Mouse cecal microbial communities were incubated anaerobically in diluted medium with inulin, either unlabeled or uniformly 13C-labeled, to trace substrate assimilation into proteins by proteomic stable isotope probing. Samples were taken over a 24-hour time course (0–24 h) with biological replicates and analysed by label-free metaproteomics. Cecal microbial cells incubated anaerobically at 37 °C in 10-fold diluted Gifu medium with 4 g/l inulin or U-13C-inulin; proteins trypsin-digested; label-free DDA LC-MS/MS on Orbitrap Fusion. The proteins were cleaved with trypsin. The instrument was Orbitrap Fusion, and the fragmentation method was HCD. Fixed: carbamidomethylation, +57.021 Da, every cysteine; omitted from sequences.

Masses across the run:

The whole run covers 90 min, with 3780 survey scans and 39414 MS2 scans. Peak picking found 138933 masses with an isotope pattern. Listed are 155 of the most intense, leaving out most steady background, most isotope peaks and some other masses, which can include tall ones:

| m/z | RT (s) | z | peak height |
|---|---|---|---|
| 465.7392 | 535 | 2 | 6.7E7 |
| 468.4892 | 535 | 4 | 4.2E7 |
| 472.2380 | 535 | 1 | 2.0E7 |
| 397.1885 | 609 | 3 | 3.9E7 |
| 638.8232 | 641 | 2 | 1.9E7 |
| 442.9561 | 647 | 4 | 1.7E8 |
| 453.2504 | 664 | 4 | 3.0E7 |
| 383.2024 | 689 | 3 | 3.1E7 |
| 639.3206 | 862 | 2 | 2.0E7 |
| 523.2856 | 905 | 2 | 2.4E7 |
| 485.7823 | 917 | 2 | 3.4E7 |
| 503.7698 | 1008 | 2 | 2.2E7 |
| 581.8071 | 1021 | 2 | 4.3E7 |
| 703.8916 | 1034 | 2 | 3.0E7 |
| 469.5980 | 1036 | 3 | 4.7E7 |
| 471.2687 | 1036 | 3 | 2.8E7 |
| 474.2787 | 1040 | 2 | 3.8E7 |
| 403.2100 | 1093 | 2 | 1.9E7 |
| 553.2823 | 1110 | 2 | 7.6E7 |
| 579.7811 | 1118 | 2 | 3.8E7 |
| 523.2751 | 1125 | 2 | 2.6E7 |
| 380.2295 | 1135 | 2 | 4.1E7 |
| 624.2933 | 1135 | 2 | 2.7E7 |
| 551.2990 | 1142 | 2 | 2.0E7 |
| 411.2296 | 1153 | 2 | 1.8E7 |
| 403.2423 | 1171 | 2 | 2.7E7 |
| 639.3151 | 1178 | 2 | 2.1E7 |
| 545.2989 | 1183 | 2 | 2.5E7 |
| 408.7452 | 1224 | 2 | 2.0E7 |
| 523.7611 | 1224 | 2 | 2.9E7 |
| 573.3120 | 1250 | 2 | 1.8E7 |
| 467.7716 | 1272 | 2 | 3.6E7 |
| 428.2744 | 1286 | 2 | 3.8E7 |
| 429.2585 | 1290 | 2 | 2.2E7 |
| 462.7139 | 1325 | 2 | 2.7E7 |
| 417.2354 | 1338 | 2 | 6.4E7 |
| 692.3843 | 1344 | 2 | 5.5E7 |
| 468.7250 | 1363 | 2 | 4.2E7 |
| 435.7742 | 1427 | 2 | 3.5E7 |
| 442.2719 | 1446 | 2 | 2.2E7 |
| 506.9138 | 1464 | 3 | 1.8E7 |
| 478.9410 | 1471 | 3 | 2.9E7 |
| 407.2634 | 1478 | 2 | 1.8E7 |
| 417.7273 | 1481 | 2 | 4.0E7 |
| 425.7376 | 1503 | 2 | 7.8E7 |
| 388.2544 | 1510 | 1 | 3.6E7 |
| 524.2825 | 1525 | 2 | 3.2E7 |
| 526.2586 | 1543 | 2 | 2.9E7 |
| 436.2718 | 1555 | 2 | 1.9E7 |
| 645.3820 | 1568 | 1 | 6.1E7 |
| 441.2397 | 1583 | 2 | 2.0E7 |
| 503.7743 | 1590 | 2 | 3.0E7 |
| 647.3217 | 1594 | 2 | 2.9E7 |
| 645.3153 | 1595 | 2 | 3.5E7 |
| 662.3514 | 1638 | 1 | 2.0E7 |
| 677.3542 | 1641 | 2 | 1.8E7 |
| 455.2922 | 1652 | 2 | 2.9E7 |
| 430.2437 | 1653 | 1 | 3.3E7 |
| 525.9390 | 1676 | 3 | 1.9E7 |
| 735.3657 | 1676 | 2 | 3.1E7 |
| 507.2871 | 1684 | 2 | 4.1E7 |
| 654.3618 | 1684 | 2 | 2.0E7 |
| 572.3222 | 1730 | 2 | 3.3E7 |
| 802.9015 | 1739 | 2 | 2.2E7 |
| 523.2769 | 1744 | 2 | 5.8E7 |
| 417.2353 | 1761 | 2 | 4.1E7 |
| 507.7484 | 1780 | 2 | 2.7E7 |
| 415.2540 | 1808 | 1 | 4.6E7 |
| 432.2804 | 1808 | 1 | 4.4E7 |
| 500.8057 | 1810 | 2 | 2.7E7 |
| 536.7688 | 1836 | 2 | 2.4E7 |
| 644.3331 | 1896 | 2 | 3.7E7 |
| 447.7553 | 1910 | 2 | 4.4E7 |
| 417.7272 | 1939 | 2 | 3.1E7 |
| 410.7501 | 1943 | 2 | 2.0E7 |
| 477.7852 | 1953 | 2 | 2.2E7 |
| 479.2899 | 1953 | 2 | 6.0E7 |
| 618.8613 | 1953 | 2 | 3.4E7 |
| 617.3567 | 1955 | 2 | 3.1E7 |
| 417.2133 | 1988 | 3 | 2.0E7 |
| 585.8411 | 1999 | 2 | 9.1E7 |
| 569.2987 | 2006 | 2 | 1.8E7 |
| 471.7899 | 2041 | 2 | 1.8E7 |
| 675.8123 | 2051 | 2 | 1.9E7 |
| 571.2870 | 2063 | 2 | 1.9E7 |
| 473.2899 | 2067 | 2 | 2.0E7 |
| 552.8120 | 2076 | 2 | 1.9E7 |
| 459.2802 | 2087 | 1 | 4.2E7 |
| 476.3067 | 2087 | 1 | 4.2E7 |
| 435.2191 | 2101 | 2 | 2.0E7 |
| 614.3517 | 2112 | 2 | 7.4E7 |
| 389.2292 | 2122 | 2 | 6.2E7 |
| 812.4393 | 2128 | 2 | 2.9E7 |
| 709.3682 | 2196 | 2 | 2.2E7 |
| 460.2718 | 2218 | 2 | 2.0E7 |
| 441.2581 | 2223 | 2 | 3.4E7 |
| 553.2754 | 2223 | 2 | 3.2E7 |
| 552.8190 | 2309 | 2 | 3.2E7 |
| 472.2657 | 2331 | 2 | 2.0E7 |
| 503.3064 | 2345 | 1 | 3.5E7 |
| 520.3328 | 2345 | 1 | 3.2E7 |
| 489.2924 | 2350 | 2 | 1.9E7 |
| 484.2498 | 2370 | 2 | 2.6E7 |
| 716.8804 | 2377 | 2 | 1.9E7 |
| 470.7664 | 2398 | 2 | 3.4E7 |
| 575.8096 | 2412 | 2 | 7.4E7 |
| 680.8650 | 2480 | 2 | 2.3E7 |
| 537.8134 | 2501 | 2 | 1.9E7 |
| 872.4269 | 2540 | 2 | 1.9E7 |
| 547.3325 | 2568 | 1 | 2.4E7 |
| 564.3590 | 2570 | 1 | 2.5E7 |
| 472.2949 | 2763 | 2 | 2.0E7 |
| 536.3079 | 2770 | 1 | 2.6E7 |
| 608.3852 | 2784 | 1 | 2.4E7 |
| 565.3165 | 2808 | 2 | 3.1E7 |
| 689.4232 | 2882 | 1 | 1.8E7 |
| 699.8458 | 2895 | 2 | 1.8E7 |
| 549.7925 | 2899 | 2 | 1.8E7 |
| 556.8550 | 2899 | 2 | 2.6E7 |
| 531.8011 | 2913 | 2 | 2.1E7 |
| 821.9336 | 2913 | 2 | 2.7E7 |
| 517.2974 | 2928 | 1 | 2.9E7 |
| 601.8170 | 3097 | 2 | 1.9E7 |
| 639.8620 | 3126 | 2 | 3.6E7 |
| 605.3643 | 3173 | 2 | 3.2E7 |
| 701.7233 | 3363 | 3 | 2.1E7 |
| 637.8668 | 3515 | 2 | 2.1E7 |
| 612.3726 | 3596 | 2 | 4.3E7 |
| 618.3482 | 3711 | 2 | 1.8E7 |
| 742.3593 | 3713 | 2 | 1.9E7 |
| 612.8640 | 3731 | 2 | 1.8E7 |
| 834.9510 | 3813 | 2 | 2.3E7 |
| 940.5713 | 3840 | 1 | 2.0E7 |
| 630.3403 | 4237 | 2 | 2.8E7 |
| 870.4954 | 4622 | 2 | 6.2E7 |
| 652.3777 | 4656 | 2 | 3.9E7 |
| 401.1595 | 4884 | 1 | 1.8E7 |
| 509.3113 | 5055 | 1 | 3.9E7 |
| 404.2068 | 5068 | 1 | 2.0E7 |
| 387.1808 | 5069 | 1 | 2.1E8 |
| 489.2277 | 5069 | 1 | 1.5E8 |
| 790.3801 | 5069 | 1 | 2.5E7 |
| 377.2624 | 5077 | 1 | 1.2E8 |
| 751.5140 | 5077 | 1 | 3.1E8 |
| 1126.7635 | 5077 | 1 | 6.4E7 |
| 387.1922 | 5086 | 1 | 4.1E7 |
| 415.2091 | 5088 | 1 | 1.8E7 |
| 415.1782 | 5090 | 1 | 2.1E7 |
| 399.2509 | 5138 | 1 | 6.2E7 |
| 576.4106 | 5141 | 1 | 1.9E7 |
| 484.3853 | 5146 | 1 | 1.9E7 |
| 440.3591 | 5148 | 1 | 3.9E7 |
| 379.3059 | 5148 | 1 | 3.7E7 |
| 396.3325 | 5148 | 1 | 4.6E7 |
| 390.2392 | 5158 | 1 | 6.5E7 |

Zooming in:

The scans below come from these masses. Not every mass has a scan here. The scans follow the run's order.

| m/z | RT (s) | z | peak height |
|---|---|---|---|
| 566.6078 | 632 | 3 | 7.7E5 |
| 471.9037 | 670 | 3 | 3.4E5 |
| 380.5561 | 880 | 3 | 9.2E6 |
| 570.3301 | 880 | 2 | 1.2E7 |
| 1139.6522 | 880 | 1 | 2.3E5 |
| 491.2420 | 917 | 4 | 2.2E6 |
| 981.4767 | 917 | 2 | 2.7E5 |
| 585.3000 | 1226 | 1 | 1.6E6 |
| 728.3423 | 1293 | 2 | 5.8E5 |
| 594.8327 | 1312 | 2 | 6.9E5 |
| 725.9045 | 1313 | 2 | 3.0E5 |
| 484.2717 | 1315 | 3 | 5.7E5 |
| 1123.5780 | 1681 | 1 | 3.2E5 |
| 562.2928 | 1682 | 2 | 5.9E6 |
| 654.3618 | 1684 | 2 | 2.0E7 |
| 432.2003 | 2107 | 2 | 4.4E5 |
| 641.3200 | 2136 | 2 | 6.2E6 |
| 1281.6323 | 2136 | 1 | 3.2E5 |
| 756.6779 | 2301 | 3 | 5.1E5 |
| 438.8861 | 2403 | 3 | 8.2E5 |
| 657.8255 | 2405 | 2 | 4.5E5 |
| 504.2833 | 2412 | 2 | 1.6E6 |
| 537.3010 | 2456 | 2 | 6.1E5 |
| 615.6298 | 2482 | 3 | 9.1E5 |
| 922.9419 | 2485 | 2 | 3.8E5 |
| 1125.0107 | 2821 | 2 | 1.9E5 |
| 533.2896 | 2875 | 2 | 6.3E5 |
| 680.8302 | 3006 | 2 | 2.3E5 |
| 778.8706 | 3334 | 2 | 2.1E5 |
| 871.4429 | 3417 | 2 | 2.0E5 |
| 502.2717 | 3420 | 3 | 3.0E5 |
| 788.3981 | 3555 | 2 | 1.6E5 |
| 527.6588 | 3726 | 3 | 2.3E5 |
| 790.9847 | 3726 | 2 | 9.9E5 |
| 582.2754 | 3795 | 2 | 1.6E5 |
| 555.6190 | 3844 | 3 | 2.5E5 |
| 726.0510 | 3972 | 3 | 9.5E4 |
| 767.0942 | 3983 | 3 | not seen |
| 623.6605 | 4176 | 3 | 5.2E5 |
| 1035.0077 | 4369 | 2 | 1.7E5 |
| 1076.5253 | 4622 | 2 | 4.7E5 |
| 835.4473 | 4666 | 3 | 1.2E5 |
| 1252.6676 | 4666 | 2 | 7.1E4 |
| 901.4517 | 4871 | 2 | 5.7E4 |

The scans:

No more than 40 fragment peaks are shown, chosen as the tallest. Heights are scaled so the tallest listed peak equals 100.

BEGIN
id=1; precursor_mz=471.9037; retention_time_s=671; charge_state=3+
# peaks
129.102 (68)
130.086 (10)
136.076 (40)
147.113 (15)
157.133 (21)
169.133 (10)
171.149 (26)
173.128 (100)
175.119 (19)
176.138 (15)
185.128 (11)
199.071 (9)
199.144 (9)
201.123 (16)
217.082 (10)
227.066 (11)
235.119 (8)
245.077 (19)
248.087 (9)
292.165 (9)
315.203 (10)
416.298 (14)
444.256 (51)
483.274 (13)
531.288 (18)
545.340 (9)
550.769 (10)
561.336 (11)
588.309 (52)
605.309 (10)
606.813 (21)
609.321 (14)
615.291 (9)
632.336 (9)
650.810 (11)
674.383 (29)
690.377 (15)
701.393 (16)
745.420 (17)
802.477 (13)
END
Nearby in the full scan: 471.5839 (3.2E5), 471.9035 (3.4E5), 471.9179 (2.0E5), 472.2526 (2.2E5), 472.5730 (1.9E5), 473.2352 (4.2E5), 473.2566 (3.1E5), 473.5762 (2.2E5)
Peak identities:
y1	175.119
y5	561.336
y6	690.377
y10++	550.769
y11++	615.291
y12++	650.810
b2	185.128
y4-H2O	444.256
a2	157.133
Likeliest peptide: LAESEGHEVVTSR
Reliability: 99%

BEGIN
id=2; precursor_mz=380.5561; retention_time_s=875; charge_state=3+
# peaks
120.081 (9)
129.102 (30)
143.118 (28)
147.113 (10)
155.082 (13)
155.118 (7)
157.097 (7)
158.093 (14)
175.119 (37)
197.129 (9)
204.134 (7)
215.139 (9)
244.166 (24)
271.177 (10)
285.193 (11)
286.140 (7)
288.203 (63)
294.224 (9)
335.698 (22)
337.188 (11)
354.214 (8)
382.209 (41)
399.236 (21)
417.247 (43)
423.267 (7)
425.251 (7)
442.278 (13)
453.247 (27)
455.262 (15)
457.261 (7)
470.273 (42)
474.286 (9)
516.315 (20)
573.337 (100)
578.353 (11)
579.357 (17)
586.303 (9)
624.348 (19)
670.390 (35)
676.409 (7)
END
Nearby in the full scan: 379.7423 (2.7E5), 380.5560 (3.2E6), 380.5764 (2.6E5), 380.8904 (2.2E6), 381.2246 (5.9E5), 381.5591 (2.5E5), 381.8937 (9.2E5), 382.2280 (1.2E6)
Peak identities:
y1	175.119
y2	288.203
y3	417.247
y4	516.315
y5	573.337
y6	670.390
y6++	335.698
b3	285.193
b4	399.236
b5	470.273
b7	624.348
y1-NH3	158.093
y2-NH3	271.177
b4-NH3	382.209
b5-NH3	453.247
a5	442.278
int GV-CO	129.102
int PG	155.082
int GV	157.097
int GVE	286.140
Likeliest peptide: KGVNAPGVEIR
Reliability: 99%

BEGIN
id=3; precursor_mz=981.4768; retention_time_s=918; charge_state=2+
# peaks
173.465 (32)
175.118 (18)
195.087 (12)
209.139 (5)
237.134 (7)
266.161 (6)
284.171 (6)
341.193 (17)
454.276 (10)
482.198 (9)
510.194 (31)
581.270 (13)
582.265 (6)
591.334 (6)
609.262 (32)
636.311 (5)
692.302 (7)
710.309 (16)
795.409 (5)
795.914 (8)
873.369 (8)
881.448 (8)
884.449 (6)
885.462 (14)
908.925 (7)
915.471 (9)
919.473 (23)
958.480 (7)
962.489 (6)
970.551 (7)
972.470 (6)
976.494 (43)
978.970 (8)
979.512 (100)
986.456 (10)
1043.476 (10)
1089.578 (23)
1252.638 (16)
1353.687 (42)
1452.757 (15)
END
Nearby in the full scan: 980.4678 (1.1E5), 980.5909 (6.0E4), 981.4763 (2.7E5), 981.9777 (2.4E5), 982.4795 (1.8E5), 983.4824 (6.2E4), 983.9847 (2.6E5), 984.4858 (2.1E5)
Peak identities:
y2	284.171
y3	341.193
y4	454.276
y5	591.334
y9	919.473
y10	976.494
y11	1089.578
y12	1252.638
y13	1353.687
y14	1452.757
y15++	795.409
b5	510.194
b6	609.262
b7	710.309
b8	873.369
b9	986.456
b10	1043.476
y2-H2O	266.161
y10-H2O	958.480
b7-H2O	692.302
a5	482.198
a6	581.270
p-H2O++	972.470
int GH	195.087
int HV-CO	209.139
int HV	237.134
y15++ M+1	795.914
Likeliest peptide: DEGAHVTYLGPSGSHIGHK
Reliability: 99%

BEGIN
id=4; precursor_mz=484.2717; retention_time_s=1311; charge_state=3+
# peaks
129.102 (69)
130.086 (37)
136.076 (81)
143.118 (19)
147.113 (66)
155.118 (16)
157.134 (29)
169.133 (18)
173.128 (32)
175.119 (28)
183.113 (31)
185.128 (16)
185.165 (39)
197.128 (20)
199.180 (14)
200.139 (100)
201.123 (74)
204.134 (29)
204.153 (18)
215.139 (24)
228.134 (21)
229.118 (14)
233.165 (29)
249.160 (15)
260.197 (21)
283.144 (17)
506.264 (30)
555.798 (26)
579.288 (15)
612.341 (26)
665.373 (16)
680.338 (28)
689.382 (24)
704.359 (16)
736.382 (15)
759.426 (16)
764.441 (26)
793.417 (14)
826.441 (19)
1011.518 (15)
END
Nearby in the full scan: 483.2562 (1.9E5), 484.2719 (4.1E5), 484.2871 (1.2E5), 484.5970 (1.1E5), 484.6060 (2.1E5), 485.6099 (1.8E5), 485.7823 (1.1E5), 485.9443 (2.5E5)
Peak identities:
y1	147.113
y2	260.197
y6	689.382
y7	826.441
y9	1011.518
y9++	506.264
y10++	555.798
y11++	612.341
b2	228.134
y1-H2O	129.102
y1-NH3	130.086
a2	200.139
Likeliest peptide: NLLVGQHTAEQIK
Reliability: 99%

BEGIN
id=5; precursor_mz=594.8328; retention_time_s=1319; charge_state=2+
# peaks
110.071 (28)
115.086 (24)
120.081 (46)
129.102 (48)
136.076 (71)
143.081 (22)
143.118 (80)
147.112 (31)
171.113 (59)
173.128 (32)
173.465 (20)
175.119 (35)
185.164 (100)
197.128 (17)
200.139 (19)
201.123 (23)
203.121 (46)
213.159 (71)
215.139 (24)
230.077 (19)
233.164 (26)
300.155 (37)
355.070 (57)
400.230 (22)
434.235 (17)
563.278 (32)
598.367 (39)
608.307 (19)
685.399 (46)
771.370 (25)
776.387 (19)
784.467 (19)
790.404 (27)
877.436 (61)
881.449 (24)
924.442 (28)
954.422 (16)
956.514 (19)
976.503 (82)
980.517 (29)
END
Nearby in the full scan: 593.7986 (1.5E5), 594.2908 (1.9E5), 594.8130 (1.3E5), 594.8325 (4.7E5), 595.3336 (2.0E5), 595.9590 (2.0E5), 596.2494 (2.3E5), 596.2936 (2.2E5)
Peak identities:
y1	175.119
y4	434.235
y5	563.278
y7	790.404
y8	877.436
y9	976.503
b2	213.159
a2	185.164
int IEG	300.155
Likeliest peptide: VIVSNIEGTTR
Reliability: 99%
Probably co-isolated: NDGDVSPAAALR, charge 2, m/z 593.30; its peaks: b2 230.077, y6 598.367, y7 685.399, y8 784.467, y10 956.514

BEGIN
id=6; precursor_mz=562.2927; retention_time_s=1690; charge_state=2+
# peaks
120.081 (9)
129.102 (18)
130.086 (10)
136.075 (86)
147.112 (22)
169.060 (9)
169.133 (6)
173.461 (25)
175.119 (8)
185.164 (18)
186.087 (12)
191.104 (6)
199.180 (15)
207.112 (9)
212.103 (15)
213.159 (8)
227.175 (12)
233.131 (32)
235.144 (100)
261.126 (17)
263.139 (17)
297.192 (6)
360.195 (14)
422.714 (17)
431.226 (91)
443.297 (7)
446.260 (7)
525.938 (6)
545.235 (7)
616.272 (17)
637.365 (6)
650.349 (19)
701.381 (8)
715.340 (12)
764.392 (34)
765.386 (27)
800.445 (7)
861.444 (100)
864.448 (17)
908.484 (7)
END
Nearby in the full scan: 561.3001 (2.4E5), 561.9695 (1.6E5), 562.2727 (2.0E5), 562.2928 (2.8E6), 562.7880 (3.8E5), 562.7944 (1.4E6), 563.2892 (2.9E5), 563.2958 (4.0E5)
Peak identities:
y1	147.112
y4	446.260
y6	650.349
y7	764.392
y8	861.444
y8++	431.226
b2	263.139
b3	360.195
y1-H2O	129.102
y1-NH3	130.086
y8-NH3++	422.714
a2	235.144
int PN	212.103
int PNGFE	545.235
int PNGFEA	616.272
Imm-F	120.081
Imm-Y	136.075
Likeliest peptide: VYPNGFEAVK
Reliability: 99%

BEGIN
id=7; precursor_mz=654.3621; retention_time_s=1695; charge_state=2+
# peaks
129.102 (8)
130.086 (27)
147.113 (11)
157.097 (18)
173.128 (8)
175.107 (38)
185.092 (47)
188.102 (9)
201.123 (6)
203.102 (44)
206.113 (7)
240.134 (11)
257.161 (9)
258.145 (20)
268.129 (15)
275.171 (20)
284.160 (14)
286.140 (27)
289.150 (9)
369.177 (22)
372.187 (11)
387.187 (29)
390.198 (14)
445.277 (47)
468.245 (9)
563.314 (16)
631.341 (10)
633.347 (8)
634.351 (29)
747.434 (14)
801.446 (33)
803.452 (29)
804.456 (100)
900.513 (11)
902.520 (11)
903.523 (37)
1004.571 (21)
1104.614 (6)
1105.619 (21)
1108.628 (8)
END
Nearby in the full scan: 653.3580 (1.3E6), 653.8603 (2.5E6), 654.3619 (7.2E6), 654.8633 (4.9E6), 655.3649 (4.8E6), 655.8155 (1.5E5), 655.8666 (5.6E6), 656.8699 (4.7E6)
Peak identities:
y1	147.113
y4	445.277
y6	631.341
y9	1004.571
y10	1105.619
b2	203.102
y1-H2O	129.102
y1-NH3	130.086
b2-H2O	185.092
b3-H2O	286.140
a2	175.107
Likeliest peptide: TTTFLLADLQGK
Reliability: 70%
Next best: TTTFLLADLGQK (prob. 20%)
The order of two neighbouring residues is in doubt.

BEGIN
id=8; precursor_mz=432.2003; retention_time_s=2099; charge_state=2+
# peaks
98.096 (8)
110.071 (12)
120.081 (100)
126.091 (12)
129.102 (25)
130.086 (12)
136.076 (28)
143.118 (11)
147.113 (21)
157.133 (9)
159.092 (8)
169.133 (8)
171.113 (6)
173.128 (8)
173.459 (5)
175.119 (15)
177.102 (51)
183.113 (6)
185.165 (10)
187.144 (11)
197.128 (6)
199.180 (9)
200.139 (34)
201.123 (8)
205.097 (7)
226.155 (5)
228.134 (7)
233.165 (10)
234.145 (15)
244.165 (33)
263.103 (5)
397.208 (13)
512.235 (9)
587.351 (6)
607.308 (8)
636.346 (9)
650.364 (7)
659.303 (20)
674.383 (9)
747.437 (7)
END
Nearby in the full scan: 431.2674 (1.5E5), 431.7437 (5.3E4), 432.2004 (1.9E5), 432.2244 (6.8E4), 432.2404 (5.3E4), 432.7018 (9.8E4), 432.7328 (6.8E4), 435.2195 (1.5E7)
Peak identities:
y1	147.113
y2	234.145
y3	397.208
y4	512.235
y5	659.303
b2	205.097
y1-H2O	129.102
y1-NH3	130.086
a2	177.102
int FD	263.103
Imm-F	120.081
Imm-Y	136.076
Likeliest peptide: GFFDYSK
Reliability: 90%

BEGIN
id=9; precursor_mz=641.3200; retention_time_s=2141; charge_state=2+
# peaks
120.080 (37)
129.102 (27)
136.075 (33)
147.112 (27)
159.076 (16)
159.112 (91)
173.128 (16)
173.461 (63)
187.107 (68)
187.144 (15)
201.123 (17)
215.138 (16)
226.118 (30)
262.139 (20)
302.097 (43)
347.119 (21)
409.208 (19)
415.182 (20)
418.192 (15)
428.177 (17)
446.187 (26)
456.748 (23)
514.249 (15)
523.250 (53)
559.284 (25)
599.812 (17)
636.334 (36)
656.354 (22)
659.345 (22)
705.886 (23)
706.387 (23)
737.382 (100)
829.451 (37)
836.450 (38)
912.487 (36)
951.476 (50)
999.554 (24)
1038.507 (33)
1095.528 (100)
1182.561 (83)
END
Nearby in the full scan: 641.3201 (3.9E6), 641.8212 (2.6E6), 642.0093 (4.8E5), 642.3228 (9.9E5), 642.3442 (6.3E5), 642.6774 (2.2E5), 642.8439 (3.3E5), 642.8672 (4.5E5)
Peak identities:
y1	147.112
y2	262.139
y3	409.208
y4	523.250
y5	636.334
y6	737.382
y7	836.450
y8	951.476
y9	1038.507
y10	1095.528
y11	1182.561
b2	187.107
b5	446.187
y1-H2O	129.102
b3-H2O	226.118
b5-H2O	428.177
a2	159.112
a5	418.192
int VT-CO	173.128
int TL-CO	187.144
int VT	201.123
int TL	215.138
int SGSD	347.119
Imm-F	120.080
Likeliest peptide: VSGSDVTLNFDK
Reliability: 99%
Probably co-isolated: DADLVVISAGAPQKPGETR, charge 3, m/z 642.01; its peaks: b3 302.097, b4 415.182, b5 514.249, y5 559.284, y8 912.487

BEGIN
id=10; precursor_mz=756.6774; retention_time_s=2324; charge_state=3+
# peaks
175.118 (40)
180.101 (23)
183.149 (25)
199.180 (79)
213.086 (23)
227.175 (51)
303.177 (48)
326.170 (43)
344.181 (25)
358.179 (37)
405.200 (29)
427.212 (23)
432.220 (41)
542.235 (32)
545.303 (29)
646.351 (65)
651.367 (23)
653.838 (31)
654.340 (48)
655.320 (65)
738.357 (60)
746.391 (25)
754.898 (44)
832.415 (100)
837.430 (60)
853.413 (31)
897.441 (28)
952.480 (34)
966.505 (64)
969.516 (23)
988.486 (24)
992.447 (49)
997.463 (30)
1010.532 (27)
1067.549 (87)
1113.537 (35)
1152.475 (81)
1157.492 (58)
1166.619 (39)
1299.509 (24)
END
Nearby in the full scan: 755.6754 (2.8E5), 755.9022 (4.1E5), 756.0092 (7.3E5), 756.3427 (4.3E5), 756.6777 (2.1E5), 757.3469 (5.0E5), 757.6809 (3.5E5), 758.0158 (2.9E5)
Peak identities:
y1	175.118
y2	303.177
y3	432.220
y4	545.303
y5	646.351
y7	832.415
y8	992.447
y9	1152.475
y10	1299.509
b5	542.235
b6	655.320
b8	853.413
b8++	427.212
b9	966.505
b10	1113.537
b7-H2O	738.357
int ETL-H2O	326.170
int ETL	344.181
int PIM[Oxidation]	358.179
Likeliest peptide: AFEHGITPIM[Oxidation]CCGETLEQR selected as M+3
Reliability: 99%

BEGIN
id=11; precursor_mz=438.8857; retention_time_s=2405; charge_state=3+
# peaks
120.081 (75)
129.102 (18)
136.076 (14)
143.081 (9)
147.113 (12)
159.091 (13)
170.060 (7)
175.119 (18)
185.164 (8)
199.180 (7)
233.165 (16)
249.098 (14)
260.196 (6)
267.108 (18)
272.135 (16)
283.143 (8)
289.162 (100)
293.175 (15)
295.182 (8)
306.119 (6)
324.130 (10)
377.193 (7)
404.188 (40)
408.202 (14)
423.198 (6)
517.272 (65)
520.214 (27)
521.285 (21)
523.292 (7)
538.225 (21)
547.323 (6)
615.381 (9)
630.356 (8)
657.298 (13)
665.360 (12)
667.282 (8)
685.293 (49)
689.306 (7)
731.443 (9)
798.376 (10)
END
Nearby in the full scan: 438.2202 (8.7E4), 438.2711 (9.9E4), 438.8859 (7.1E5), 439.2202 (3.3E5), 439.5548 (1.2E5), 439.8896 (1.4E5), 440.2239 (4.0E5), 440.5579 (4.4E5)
Peak identities:
y1	175.119
y2	289.162
y3	404.188
y4	517.272
y5	630.356
b2	267.108
b3	324.130
b4	423.198
b5	538.225
b6	685.293
b7	798.376
y2-NH3	272.135
b2-H2O	249.098
b3-H2O	306.119
b5-H2O	520.214
b6-H2O	667.282
a6	657.298
Imm-F	120.081
Likeliest peptide: EHGVDFLLDNR
Reliability: 99%

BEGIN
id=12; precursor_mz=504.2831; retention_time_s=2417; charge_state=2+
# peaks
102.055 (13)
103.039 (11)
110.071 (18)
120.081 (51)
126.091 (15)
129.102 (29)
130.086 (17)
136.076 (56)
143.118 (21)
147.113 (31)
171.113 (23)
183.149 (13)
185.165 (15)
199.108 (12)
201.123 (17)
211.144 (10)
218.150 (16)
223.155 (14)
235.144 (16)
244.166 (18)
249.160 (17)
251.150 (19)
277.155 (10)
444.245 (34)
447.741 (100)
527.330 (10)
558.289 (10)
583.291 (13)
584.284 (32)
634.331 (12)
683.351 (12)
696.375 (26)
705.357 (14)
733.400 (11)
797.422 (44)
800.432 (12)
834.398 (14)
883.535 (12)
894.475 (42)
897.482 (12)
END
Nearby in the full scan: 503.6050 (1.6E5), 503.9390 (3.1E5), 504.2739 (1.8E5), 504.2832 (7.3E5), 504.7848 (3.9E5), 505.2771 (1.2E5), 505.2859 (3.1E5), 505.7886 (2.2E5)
Peak identities:
y1	147.113
y4	583.291
y5	696.375
y6	797.422
y7	894.475
y7++	447.741
b2	211.144
y1-H2O	129.102
y1-NH3	130.086
a2	183.149
int PT-CO	171.113
int PT	199.108
int YL-CO	249.160
int YL	277.155
Imm-Y	136.076
Likeliest peptide: IPTLCYLK
Reliability: 99%

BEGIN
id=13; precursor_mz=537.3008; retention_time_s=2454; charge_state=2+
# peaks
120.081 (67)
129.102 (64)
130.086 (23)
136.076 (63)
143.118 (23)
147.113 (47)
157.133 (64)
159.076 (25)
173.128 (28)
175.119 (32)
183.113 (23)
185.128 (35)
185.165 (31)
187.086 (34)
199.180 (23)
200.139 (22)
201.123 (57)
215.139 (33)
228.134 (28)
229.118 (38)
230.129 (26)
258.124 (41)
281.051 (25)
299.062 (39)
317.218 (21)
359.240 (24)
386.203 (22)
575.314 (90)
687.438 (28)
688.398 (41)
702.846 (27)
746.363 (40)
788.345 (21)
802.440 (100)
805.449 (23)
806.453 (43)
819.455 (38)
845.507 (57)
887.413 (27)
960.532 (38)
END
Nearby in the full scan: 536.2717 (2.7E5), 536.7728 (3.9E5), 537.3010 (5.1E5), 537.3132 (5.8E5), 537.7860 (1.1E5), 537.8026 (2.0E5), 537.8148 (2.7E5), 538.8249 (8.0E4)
Peak identities:
y1	175.119
y3	359.240
y5	575.314
y6	688.398
y7	802.440
b2	159.076
b4	386.203
Likeliest peptide: TGINITDIAR
Reliability: 99%

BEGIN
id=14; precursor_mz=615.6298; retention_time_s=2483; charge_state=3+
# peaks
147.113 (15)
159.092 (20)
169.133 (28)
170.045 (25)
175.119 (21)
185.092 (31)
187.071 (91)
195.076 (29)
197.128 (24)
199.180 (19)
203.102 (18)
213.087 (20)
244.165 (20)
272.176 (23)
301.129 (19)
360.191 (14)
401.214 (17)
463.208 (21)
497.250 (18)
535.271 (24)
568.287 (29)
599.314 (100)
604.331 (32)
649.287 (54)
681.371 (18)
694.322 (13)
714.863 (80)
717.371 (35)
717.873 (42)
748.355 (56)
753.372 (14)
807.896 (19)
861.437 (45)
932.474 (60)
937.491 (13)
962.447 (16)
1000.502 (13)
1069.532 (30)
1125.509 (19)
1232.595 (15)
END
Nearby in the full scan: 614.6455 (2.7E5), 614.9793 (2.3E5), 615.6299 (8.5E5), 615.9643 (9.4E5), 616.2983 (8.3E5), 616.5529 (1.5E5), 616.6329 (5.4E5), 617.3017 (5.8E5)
Peak identities:
y1	175.119
y3	463.208
y4	649.287
y5	748.355
y6	861.437
y7	932.474
y8	1069.532
y8++	535.271
y9	1232.595
y11++	714.863
y13++	807.896
b2-H2O	213.087
a2	203.102
int PV-CO	169.133
int GE	187.071
int PV	197.128
int YH	301.129
int PVY	360.191
int PVYH	497.250
int PVYHA	568.287
int PVYHAI	681.371
Imm-W	159.092
Likeliest peptide: ETGEPVYHAIVWQCR
Reliability: 99%

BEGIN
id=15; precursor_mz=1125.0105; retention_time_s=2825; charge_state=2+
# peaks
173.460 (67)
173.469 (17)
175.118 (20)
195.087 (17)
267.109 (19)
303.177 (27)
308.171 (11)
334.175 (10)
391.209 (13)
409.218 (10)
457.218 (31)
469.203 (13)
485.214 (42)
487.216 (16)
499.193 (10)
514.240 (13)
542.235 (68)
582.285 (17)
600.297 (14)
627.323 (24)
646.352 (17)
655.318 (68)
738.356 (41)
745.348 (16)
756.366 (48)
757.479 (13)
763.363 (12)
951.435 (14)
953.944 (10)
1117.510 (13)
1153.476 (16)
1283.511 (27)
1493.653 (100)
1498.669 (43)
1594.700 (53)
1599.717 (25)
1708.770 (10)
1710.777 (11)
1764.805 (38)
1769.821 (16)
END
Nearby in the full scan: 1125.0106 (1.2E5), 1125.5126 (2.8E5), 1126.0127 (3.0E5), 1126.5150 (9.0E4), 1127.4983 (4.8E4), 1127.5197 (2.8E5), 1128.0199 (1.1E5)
Peak identities:
y1	175.118
y2	303.177
y5	646.352
y10	1283.511
y12	1493.653
y13	1594.700
y15	1764.805
y16++	951.435
b4	485.214
b5	542.235
b6	655.318
b7	756.366
b7-H2O	738.356
a4	457.218
a5	514.240
a6	627.323
int HG	195.087
int EH	267.109
int HGI	308.171
int HGIT	409.218
Likeliest peptide: AFEHGITPIMCCGETLEQR
Reliability: 99%

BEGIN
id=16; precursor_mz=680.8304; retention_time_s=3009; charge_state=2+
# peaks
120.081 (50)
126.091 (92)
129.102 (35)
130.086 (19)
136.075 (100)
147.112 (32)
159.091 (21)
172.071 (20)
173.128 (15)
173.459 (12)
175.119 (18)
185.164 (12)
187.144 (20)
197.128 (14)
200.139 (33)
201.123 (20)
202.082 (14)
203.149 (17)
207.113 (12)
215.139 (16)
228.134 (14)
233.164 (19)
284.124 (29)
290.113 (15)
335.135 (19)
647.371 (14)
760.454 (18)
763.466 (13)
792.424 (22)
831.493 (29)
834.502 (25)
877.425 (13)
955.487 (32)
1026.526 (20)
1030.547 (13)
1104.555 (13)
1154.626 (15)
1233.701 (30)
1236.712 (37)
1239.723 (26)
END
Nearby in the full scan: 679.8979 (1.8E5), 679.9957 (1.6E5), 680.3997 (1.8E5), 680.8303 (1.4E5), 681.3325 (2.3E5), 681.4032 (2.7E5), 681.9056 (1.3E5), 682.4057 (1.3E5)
Peak identities:
y1	147.112
y7	792.424
y8	955.487
y9	1026.526
b2	172.071
b3	335.135
y1-H2O	129.102
y1-NH3	130.086
Imm-F	120.081
Imm-Y	136.075
Likeliest peptide: GNYAYLDNFGVK
Reliability: 90%

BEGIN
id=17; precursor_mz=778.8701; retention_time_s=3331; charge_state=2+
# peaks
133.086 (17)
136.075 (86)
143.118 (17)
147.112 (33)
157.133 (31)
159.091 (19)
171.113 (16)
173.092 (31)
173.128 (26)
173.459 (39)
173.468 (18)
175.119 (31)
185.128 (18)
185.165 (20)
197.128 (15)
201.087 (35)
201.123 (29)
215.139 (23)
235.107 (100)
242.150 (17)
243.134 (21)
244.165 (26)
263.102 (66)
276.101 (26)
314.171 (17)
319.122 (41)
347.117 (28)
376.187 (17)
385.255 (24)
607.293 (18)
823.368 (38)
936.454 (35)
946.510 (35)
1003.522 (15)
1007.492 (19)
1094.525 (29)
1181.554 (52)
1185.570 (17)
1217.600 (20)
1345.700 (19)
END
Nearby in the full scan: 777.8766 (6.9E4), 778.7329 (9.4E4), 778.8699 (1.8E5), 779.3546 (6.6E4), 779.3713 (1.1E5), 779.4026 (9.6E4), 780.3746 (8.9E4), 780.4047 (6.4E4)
Peak identities:
y1	147.112
y5	607.293
y7	823.368
y8	936.454
y9	1007.492
y10	1094.525
y11	1181.554
b2	263.102
b3	376.187
a2	235.107
Likeliest peptide: DFISSAITDEETTK
Reliability: 99%

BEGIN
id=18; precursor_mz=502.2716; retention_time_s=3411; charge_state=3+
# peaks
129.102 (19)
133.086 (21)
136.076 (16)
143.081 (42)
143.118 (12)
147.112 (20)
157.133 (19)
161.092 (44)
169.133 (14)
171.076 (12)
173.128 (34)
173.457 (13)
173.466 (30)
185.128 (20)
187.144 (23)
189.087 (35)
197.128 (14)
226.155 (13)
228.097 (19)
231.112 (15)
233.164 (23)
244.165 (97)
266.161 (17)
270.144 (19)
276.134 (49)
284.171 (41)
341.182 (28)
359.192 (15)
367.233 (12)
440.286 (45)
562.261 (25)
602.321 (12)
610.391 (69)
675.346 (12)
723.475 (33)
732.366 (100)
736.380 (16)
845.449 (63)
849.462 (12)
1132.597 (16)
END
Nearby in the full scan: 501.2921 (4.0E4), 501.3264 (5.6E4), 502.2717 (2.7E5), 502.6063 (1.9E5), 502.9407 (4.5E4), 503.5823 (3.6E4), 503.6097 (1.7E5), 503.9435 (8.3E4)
Peak identities:
y1	147.112
y2	284.171
y4	562.261
y5	675.346
y6	732.366
y7	845.449
y10	1132.597
y11++	602.321
b2	189.087
y1-H2O	129.102
y2-H2O	266.161
b2-H2O	171.076
a2	161.092
int IASS	359.192
Imm-Y	136.076
Likeliest peptide: STIASSIIGLYDHK
Reliability: 99%

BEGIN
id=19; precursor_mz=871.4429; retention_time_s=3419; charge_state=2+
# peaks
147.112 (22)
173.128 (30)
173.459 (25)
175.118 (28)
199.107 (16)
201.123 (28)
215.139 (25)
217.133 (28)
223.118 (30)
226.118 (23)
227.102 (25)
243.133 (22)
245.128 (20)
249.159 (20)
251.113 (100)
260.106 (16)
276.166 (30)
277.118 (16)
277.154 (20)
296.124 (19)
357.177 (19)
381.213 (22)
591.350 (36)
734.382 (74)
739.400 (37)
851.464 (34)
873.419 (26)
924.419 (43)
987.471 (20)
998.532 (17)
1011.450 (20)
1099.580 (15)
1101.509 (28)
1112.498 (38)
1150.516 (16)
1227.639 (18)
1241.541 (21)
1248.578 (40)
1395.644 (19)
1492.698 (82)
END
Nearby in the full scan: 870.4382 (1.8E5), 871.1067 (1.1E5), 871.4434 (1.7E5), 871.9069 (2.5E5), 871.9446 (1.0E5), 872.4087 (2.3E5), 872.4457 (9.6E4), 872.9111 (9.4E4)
Peak identities: no assignments
Likeliest peptide: not identified

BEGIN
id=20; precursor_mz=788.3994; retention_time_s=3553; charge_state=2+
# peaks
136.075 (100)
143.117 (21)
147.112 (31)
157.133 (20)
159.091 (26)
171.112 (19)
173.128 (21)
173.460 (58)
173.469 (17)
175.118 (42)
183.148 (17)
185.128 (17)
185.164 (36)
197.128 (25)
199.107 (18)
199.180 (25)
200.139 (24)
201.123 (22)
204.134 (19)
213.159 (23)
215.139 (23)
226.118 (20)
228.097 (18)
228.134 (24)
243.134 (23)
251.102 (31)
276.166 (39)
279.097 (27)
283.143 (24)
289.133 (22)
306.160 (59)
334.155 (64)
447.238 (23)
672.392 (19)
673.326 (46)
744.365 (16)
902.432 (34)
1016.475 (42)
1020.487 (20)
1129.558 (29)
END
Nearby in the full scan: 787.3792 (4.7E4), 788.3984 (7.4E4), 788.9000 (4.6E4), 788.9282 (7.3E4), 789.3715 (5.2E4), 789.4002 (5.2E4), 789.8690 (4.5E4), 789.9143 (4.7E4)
Peak identities:
y1	175.118
y2	276.166
y6	673.326
y7	744.365
y9	902.432
y10	1016.475
y11	1129.558
b2	334.155
b3	447.238
a2	306.160
int APG	226.118
Imm-W	159.091
Likeliest peptide: WFLLNGTAPGQDTR
Reliability: 99%

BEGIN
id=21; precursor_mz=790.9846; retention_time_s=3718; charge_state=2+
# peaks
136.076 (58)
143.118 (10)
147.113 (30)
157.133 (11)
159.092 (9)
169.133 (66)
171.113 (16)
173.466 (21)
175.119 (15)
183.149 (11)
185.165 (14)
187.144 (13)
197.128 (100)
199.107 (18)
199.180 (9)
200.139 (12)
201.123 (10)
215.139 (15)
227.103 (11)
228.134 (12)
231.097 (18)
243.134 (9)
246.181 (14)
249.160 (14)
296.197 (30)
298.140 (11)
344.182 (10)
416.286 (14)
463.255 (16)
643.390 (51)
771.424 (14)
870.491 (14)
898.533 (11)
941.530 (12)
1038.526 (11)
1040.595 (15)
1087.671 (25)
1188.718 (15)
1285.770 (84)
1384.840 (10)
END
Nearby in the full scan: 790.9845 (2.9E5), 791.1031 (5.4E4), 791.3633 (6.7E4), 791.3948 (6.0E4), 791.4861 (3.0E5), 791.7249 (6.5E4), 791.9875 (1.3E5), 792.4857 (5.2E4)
Peak identities:
y1	147.113
y2	246.181
y4	416.286
y11	1087.671
y12	1188.718
y13	1285.770
y13++	643.390
y14	1384.840
b2	197.128
b3	296.197
a2	169.133
int VA-CO	143.118
int VA	171.113
int TL-CO	187.144
int PT	199.107
int TL	215.139
Likeliest peptide: VPVPTGSTTLLVAVVK
Reliability: 90%

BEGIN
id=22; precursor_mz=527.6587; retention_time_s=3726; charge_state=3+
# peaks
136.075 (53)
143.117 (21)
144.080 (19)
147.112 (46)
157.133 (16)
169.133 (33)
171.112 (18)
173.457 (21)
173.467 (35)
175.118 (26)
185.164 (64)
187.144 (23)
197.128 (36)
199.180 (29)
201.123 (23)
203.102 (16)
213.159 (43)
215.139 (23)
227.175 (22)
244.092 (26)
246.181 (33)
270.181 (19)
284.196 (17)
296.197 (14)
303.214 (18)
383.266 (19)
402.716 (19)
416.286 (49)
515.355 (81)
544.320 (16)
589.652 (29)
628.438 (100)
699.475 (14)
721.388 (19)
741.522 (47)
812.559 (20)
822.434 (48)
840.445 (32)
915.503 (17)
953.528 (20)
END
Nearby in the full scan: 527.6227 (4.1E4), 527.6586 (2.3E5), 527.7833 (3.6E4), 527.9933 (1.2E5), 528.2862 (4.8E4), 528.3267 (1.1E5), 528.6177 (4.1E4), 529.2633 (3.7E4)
Same neutral mass as scan 21, at another charge and at about the same time. Recurring here: that scan's b2, b3, y1, y2 and y4.
Peak identities:
y1	147.112
y2	246.181
y4	416.286
y5	515.355
y6	628.438
y7	741.522
b2	197.128
b3	296.197
b9	840.445
b10	953.528
b8-H2O	721.388
b9-H2O	822.434
a2	169.133
int VA-CO	143.117
int VA	171.112
int LV-CO	185.164
int TL-CO	187.144
int LL-CO	199.180
int TT	203.102
int LV	213.159
int TL	215.139
int LL	227.175
int VAV	270.181
int LVA	284.196
int LVAV	383.266
Likeliest peptide: VPVPTGSTTLLVAVVK
Reliability: 99%

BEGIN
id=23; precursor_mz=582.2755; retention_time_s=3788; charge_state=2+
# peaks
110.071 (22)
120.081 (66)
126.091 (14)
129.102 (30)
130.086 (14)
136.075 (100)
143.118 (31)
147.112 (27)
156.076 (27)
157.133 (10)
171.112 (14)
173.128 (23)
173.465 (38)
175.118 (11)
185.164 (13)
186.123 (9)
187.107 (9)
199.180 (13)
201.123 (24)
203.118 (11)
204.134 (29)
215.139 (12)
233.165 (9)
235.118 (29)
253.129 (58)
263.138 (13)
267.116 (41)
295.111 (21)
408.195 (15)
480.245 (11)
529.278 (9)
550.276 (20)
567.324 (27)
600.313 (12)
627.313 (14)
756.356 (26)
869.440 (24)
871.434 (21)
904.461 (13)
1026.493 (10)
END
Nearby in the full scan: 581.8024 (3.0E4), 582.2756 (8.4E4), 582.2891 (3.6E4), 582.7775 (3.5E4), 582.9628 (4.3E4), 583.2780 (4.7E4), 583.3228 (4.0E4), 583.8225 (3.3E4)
Peak identities:
y1	147.112
y2	204.134
y4	480.245
y5	627.313
y6	756.356
y7	869.440
b2	295.111
b3	408.195
y1-H2O	129.102
y1-NH3	130.086
y2-H2O	186.123
y2-NH3	187.107
a2	267.116
p-CH4SO++	550.276
Imm-F	120.081
Likeliest peptide: M[Oxidation]FLEFFEGK
Reliability: 99%

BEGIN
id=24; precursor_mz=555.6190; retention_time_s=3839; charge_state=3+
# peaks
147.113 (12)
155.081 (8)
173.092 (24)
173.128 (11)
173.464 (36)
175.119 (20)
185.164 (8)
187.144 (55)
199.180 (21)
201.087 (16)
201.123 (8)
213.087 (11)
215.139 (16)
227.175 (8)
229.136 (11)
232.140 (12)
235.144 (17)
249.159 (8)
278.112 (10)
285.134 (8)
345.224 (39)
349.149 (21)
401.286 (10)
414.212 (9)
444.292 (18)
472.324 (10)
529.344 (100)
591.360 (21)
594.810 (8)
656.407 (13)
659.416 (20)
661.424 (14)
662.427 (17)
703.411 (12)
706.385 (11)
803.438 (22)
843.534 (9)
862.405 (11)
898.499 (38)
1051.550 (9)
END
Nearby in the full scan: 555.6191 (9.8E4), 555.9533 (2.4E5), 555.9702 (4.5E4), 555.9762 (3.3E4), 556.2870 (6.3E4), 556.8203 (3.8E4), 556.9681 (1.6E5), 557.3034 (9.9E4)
Peak identities:
y1	175.119
y2	232.140
y3	345.224
y4	444.292
y5	591.360
y6	706.385
y7	803.438
y9	1051.550
y10++	594.810
b2	201.087
b7	862.405
a2	173.092
int YIH	414.212
Likeliest peptide: AEYIHFTPDFVLGR
Reliability: 99%

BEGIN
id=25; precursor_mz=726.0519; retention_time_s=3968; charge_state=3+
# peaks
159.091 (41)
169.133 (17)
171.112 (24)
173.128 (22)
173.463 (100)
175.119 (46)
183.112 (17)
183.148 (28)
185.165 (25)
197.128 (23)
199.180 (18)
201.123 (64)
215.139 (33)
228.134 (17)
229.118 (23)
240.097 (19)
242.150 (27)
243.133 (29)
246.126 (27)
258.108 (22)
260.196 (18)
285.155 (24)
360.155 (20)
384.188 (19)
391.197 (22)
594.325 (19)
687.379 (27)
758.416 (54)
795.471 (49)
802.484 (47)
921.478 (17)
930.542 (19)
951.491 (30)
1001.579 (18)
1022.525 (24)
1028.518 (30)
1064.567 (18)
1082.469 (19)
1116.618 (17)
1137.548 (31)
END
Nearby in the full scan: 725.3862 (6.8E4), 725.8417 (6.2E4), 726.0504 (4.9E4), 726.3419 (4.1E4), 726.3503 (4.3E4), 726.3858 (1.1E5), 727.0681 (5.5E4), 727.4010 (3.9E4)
Peak identities:
y1	175.119
y6	687.379
y7	758.416
y8	921.478
y9	1022.525
y10	1137.548
b8	795.471
b4-NH3++	183.112
int PFD	360.155
Likeliest peptide: KGVPSIVNPFDTYAQEVGVR
Reliability: 90%

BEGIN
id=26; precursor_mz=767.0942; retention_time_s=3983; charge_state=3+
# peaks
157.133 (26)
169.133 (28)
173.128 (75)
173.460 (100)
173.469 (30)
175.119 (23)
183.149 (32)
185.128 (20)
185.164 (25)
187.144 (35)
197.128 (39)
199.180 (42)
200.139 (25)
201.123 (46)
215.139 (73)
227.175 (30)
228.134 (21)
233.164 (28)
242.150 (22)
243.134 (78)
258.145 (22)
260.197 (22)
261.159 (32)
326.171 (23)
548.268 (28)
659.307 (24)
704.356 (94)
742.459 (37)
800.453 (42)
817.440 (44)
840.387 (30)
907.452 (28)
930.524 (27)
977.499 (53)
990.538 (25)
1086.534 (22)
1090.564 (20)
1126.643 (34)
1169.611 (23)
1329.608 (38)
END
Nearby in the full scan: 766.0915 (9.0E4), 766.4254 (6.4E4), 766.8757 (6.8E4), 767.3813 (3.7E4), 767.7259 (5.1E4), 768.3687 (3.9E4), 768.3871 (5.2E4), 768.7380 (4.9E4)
Peak identities:
y6	548.268
y8	704.356
y9	817.440
y10	930.524
y12	1126.643
b2	201.123
y3-NH3	258.145
a2	173.128
Likeliest peptide: SILLTAQEMNAPVILGVSEGAGK selected as M+1
Reliability: 85%

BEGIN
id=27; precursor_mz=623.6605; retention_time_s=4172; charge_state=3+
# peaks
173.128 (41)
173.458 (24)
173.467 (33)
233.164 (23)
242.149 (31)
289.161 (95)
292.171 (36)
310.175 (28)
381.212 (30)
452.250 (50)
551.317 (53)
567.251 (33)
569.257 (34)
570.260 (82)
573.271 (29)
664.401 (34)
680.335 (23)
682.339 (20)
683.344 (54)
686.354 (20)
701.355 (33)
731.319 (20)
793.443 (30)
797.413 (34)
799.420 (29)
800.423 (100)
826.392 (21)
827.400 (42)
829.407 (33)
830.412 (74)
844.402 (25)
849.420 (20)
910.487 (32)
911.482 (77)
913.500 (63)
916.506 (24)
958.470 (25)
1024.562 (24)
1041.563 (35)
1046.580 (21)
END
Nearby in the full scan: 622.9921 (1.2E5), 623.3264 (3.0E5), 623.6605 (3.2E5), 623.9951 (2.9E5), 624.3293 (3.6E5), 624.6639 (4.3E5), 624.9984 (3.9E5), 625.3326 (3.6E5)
Peak identities: no assignments
Likeliest peptide: no confident match

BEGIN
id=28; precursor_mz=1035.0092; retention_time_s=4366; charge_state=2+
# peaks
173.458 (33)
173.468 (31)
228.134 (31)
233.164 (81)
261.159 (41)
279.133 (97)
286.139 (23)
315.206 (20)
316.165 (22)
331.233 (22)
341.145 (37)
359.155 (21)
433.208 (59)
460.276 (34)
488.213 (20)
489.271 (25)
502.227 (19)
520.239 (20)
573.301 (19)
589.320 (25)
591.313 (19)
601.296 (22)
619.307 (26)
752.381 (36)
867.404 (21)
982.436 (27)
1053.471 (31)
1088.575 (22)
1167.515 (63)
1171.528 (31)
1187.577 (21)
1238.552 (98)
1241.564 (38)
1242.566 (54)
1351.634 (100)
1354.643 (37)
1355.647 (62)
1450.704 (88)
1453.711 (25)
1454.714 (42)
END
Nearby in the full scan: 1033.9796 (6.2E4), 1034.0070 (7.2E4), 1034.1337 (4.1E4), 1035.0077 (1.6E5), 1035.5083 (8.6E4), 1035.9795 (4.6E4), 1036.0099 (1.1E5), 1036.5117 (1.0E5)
Peak identities:
y3	331.233
y4	460.276
y5	589.320
y6	752.381
y7	867.404
y8	982.436
y9	1053.471
y10	1167.515
y11	1238.552
y12	1351.634
y13	1450.704
b2	261.159
b4	433.208
b5	520.239
b6	619.307
b5-H2O	502.227
b6-H2O	601.296
a2	233.164
a6	591.313
int LGD	286.139
int GDSV	359.155
Likeliest peptide: FLGDSVVLANADDYEEALK
Reliability: 99%

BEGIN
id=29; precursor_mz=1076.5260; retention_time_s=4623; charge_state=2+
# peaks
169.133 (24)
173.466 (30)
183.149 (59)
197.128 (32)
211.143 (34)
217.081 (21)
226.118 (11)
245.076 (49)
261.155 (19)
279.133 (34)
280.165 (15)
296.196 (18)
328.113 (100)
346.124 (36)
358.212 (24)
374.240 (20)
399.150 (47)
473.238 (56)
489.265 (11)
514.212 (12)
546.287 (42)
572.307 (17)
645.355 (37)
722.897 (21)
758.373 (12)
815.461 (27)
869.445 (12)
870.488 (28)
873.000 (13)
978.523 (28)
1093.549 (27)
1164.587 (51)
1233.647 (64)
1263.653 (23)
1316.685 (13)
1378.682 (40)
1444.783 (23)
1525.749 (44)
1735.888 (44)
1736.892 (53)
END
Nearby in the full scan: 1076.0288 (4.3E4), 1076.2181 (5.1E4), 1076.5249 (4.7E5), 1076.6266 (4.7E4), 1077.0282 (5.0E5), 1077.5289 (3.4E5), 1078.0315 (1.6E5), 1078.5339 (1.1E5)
Peak identities:
y2	261.155
y3	374.240
y4	489.265
y5	546.287
y6	645.355
y8	815.461
y9	978.523
y10	1093.549
y11	1164.587
y12	1263.653
y13	1378.682
y14	1525.749
y16	1735.888
b2	245.076
b3	346.124
b5	514.212
b3-H2O	328.113
b4-H2O	399.150
a2	217.081
int PI-CO	183.149
int PI	211.143
int PIF	358.212
int PIFD	473.238
int PIFDV	572.307
y16 M+1	1736.892
Likeliest peptide: DETAPIFDVADYGIVGDLNK
Reliability: 99%

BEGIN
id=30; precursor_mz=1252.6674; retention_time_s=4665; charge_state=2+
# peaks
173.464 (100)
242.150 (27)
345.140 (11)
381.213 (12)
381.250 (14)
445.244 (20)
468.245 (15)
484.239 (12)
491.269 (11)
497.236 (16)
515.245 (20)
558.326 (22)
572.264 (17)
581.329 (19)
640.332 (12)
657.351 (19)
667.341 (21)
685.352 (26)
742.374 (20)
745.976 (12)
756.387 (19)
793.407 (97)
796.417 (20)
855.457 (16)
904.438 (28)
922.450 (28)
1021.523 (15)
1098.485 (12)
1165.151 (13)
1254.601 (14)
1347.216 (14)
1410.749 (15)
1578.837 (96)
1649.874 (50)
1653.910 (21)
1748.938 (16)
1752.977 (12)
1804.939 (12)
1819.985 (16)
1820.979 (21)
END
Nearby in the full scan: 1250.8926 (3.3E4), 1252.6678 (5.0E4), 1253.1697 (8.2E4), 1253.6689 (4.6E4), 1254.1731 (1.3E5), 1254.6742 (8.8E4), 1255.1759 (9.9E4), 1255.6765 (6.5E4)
Peak identities:
y3	381.213
y4	468.245
y5	581.329
y7	793.407
y8	922.450
y9	1021.523
y12	1410.749
y14	1578.837
y15	1649.874
y16	1748.938
y17	1819.985
b3	242.150
b6	515.245
b7	572.264
b8	685.352
b9	756.387
b10	855.457
y8-H2O	904.438
b6-H2O	497.236
b8-H2O	667.341
int AASD	345.140
int PAYL	445.244
int PAYLL	558.326
y17 M+1	1820.979
Likeliest peptide: GIAASDGIAVAPAYLLVEPDLSFSK
Reliability: 99%

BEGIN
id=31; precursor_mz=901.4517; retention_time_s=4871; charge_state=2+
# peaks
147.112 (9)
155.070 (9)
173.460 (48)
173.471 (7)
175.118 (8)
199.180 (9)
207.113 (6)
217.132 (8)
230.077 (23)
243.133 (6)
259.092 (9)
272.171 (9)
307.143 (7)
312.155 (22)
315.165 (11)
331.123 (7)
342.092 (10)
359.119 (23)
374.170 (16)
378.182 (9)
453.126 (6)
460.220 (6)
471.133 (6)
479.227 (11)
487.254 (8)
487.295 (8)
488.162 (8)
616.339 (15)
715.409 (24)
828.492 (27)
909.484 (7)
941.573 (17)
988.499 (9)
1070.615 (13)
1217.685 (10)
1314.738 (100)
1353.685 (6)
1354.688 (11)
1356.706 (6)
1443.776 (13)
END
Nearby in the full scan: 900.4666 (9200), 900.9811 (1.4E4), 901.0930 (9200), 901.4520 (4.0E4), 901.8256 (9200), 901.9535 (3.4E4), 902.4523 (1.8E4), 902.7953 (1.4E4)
Peak identities:
y1	175.118
y4	487.295
y5	616.339
y6	715.409
y7	828.492
y8	941.573
y9	1070.615
y10	1217.685
y11	1314.738
y12	1443.776
b2	230.077
b3	359.119
b4	488.162
b3-NH3	342.092
b4-NH3	471.133
a3	331.123
int EI	243.133
int EE	259.092
int EPF	374.170
int PFEI	487.254
Likeliest peptide: NN[Deamidated]EEPFEILVEAIQR
Reliability: 75%
Next best: N[Deamidated]NEEPFEILVEAIQR (prob. 20%)
Same sequence; the site is what is uncertain.

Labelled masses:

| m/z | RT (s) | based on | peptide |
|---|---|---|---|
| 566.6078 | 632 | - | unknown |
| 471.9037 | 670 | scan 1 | LAESEGHEVVTSR |
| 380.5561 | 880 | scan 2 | KGVNAPGVEIR |
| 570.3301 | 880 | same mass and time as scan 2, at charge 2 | KGVNAPGVEIR |
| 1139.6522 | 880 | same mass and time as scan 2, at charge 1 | KGVNAPGVEIR |
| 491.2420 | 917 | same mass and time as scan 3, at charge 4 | DEGAHVTYLGPSGSHIGHK |
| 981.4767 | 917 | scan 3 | DEGAHVTYLGPSGSHIGHK |
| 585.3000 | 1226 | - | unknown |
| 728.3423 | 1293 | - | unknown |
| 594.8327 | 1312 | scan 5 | VIVSNIEGTTR |
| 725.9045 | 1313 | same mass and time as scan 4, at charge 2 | NLLVGQHTAEQIK |
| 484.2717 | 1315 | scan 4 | NLLVGQHTAEQIK |
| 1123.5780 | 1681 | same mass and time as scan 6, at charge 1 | VYPNGFEAVK |
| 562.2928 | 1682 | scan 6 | VYPNGFEAVK |
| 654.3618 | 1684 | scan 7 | TTTFLLADLQGK (uncertain) |
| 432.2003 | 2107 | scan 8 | GFFDYSK |
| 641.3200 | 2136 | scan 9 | VSGSDVTLNFDK |
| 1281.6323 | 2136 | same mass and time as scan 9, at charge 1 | VSGSDVTLNFDK |
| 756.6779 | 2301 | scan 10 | AFEHGITPIM[Oxidation]CCGETLEQR selected as M+3 |
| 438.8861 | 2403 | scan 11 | EHGVDFLLDNR |
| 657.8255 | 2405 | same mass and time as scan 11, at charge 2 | EHGVDFLLDNR |
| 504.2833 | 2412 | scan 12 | IPTLCYLK |
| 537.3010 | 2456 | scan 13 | TGINITDIAR |
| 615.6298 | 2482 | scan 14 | ETGEPVYHAIVWQCR |
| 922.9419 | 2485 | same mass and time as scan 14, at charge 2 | ETGEPVYHAIVWQCR |
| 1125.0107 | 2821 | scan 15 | AFEHGITPIMCCGETLEQR |
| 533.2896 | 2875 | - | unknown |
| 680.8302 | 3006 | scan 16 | GNYAYLDNFGVK |
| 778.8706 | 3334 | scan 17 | DFISSAITDEETTK |
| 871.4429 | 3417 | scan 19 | unknown |
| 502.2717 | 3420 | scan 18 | STIASSIIGLYDHK |
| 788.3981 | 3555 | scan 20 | WFLLNGTAPGQDTR |
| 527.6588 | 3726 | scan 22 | VPVPTGSTTLLVAVVK |
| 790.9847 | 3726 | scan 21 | VPVPTGSTTLLVAVVK |
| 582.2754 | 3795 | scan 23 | M[Oxidation]FLEFFEGK |
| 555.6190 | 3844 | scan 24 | AEYIHFTPDFVLGR |
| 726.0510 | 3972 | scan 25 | KGVPSIVNPFDTYAQEVGVR |
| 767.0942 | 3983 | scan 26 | SILLTAQEMNAPVILGVSEGAGK selected as M+1 |
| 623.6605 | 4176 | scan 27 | unknown |
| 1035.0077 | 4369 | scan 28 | FLGDSVVLANADDYEEALK |
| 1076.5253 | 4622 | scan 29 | DETAPIFDVADYGIVGDLNK |
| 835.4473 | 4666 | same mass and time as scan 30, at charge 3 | GIAASDGIAVAPAYLLVEPDLSFSK |
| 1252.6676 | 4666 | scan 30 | GIAASDGIAVAPAYLLVEPDLSFSK |
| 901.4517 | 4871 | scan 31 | NN[Deamidated]EEPFEILVEAIQR (site uncertain) |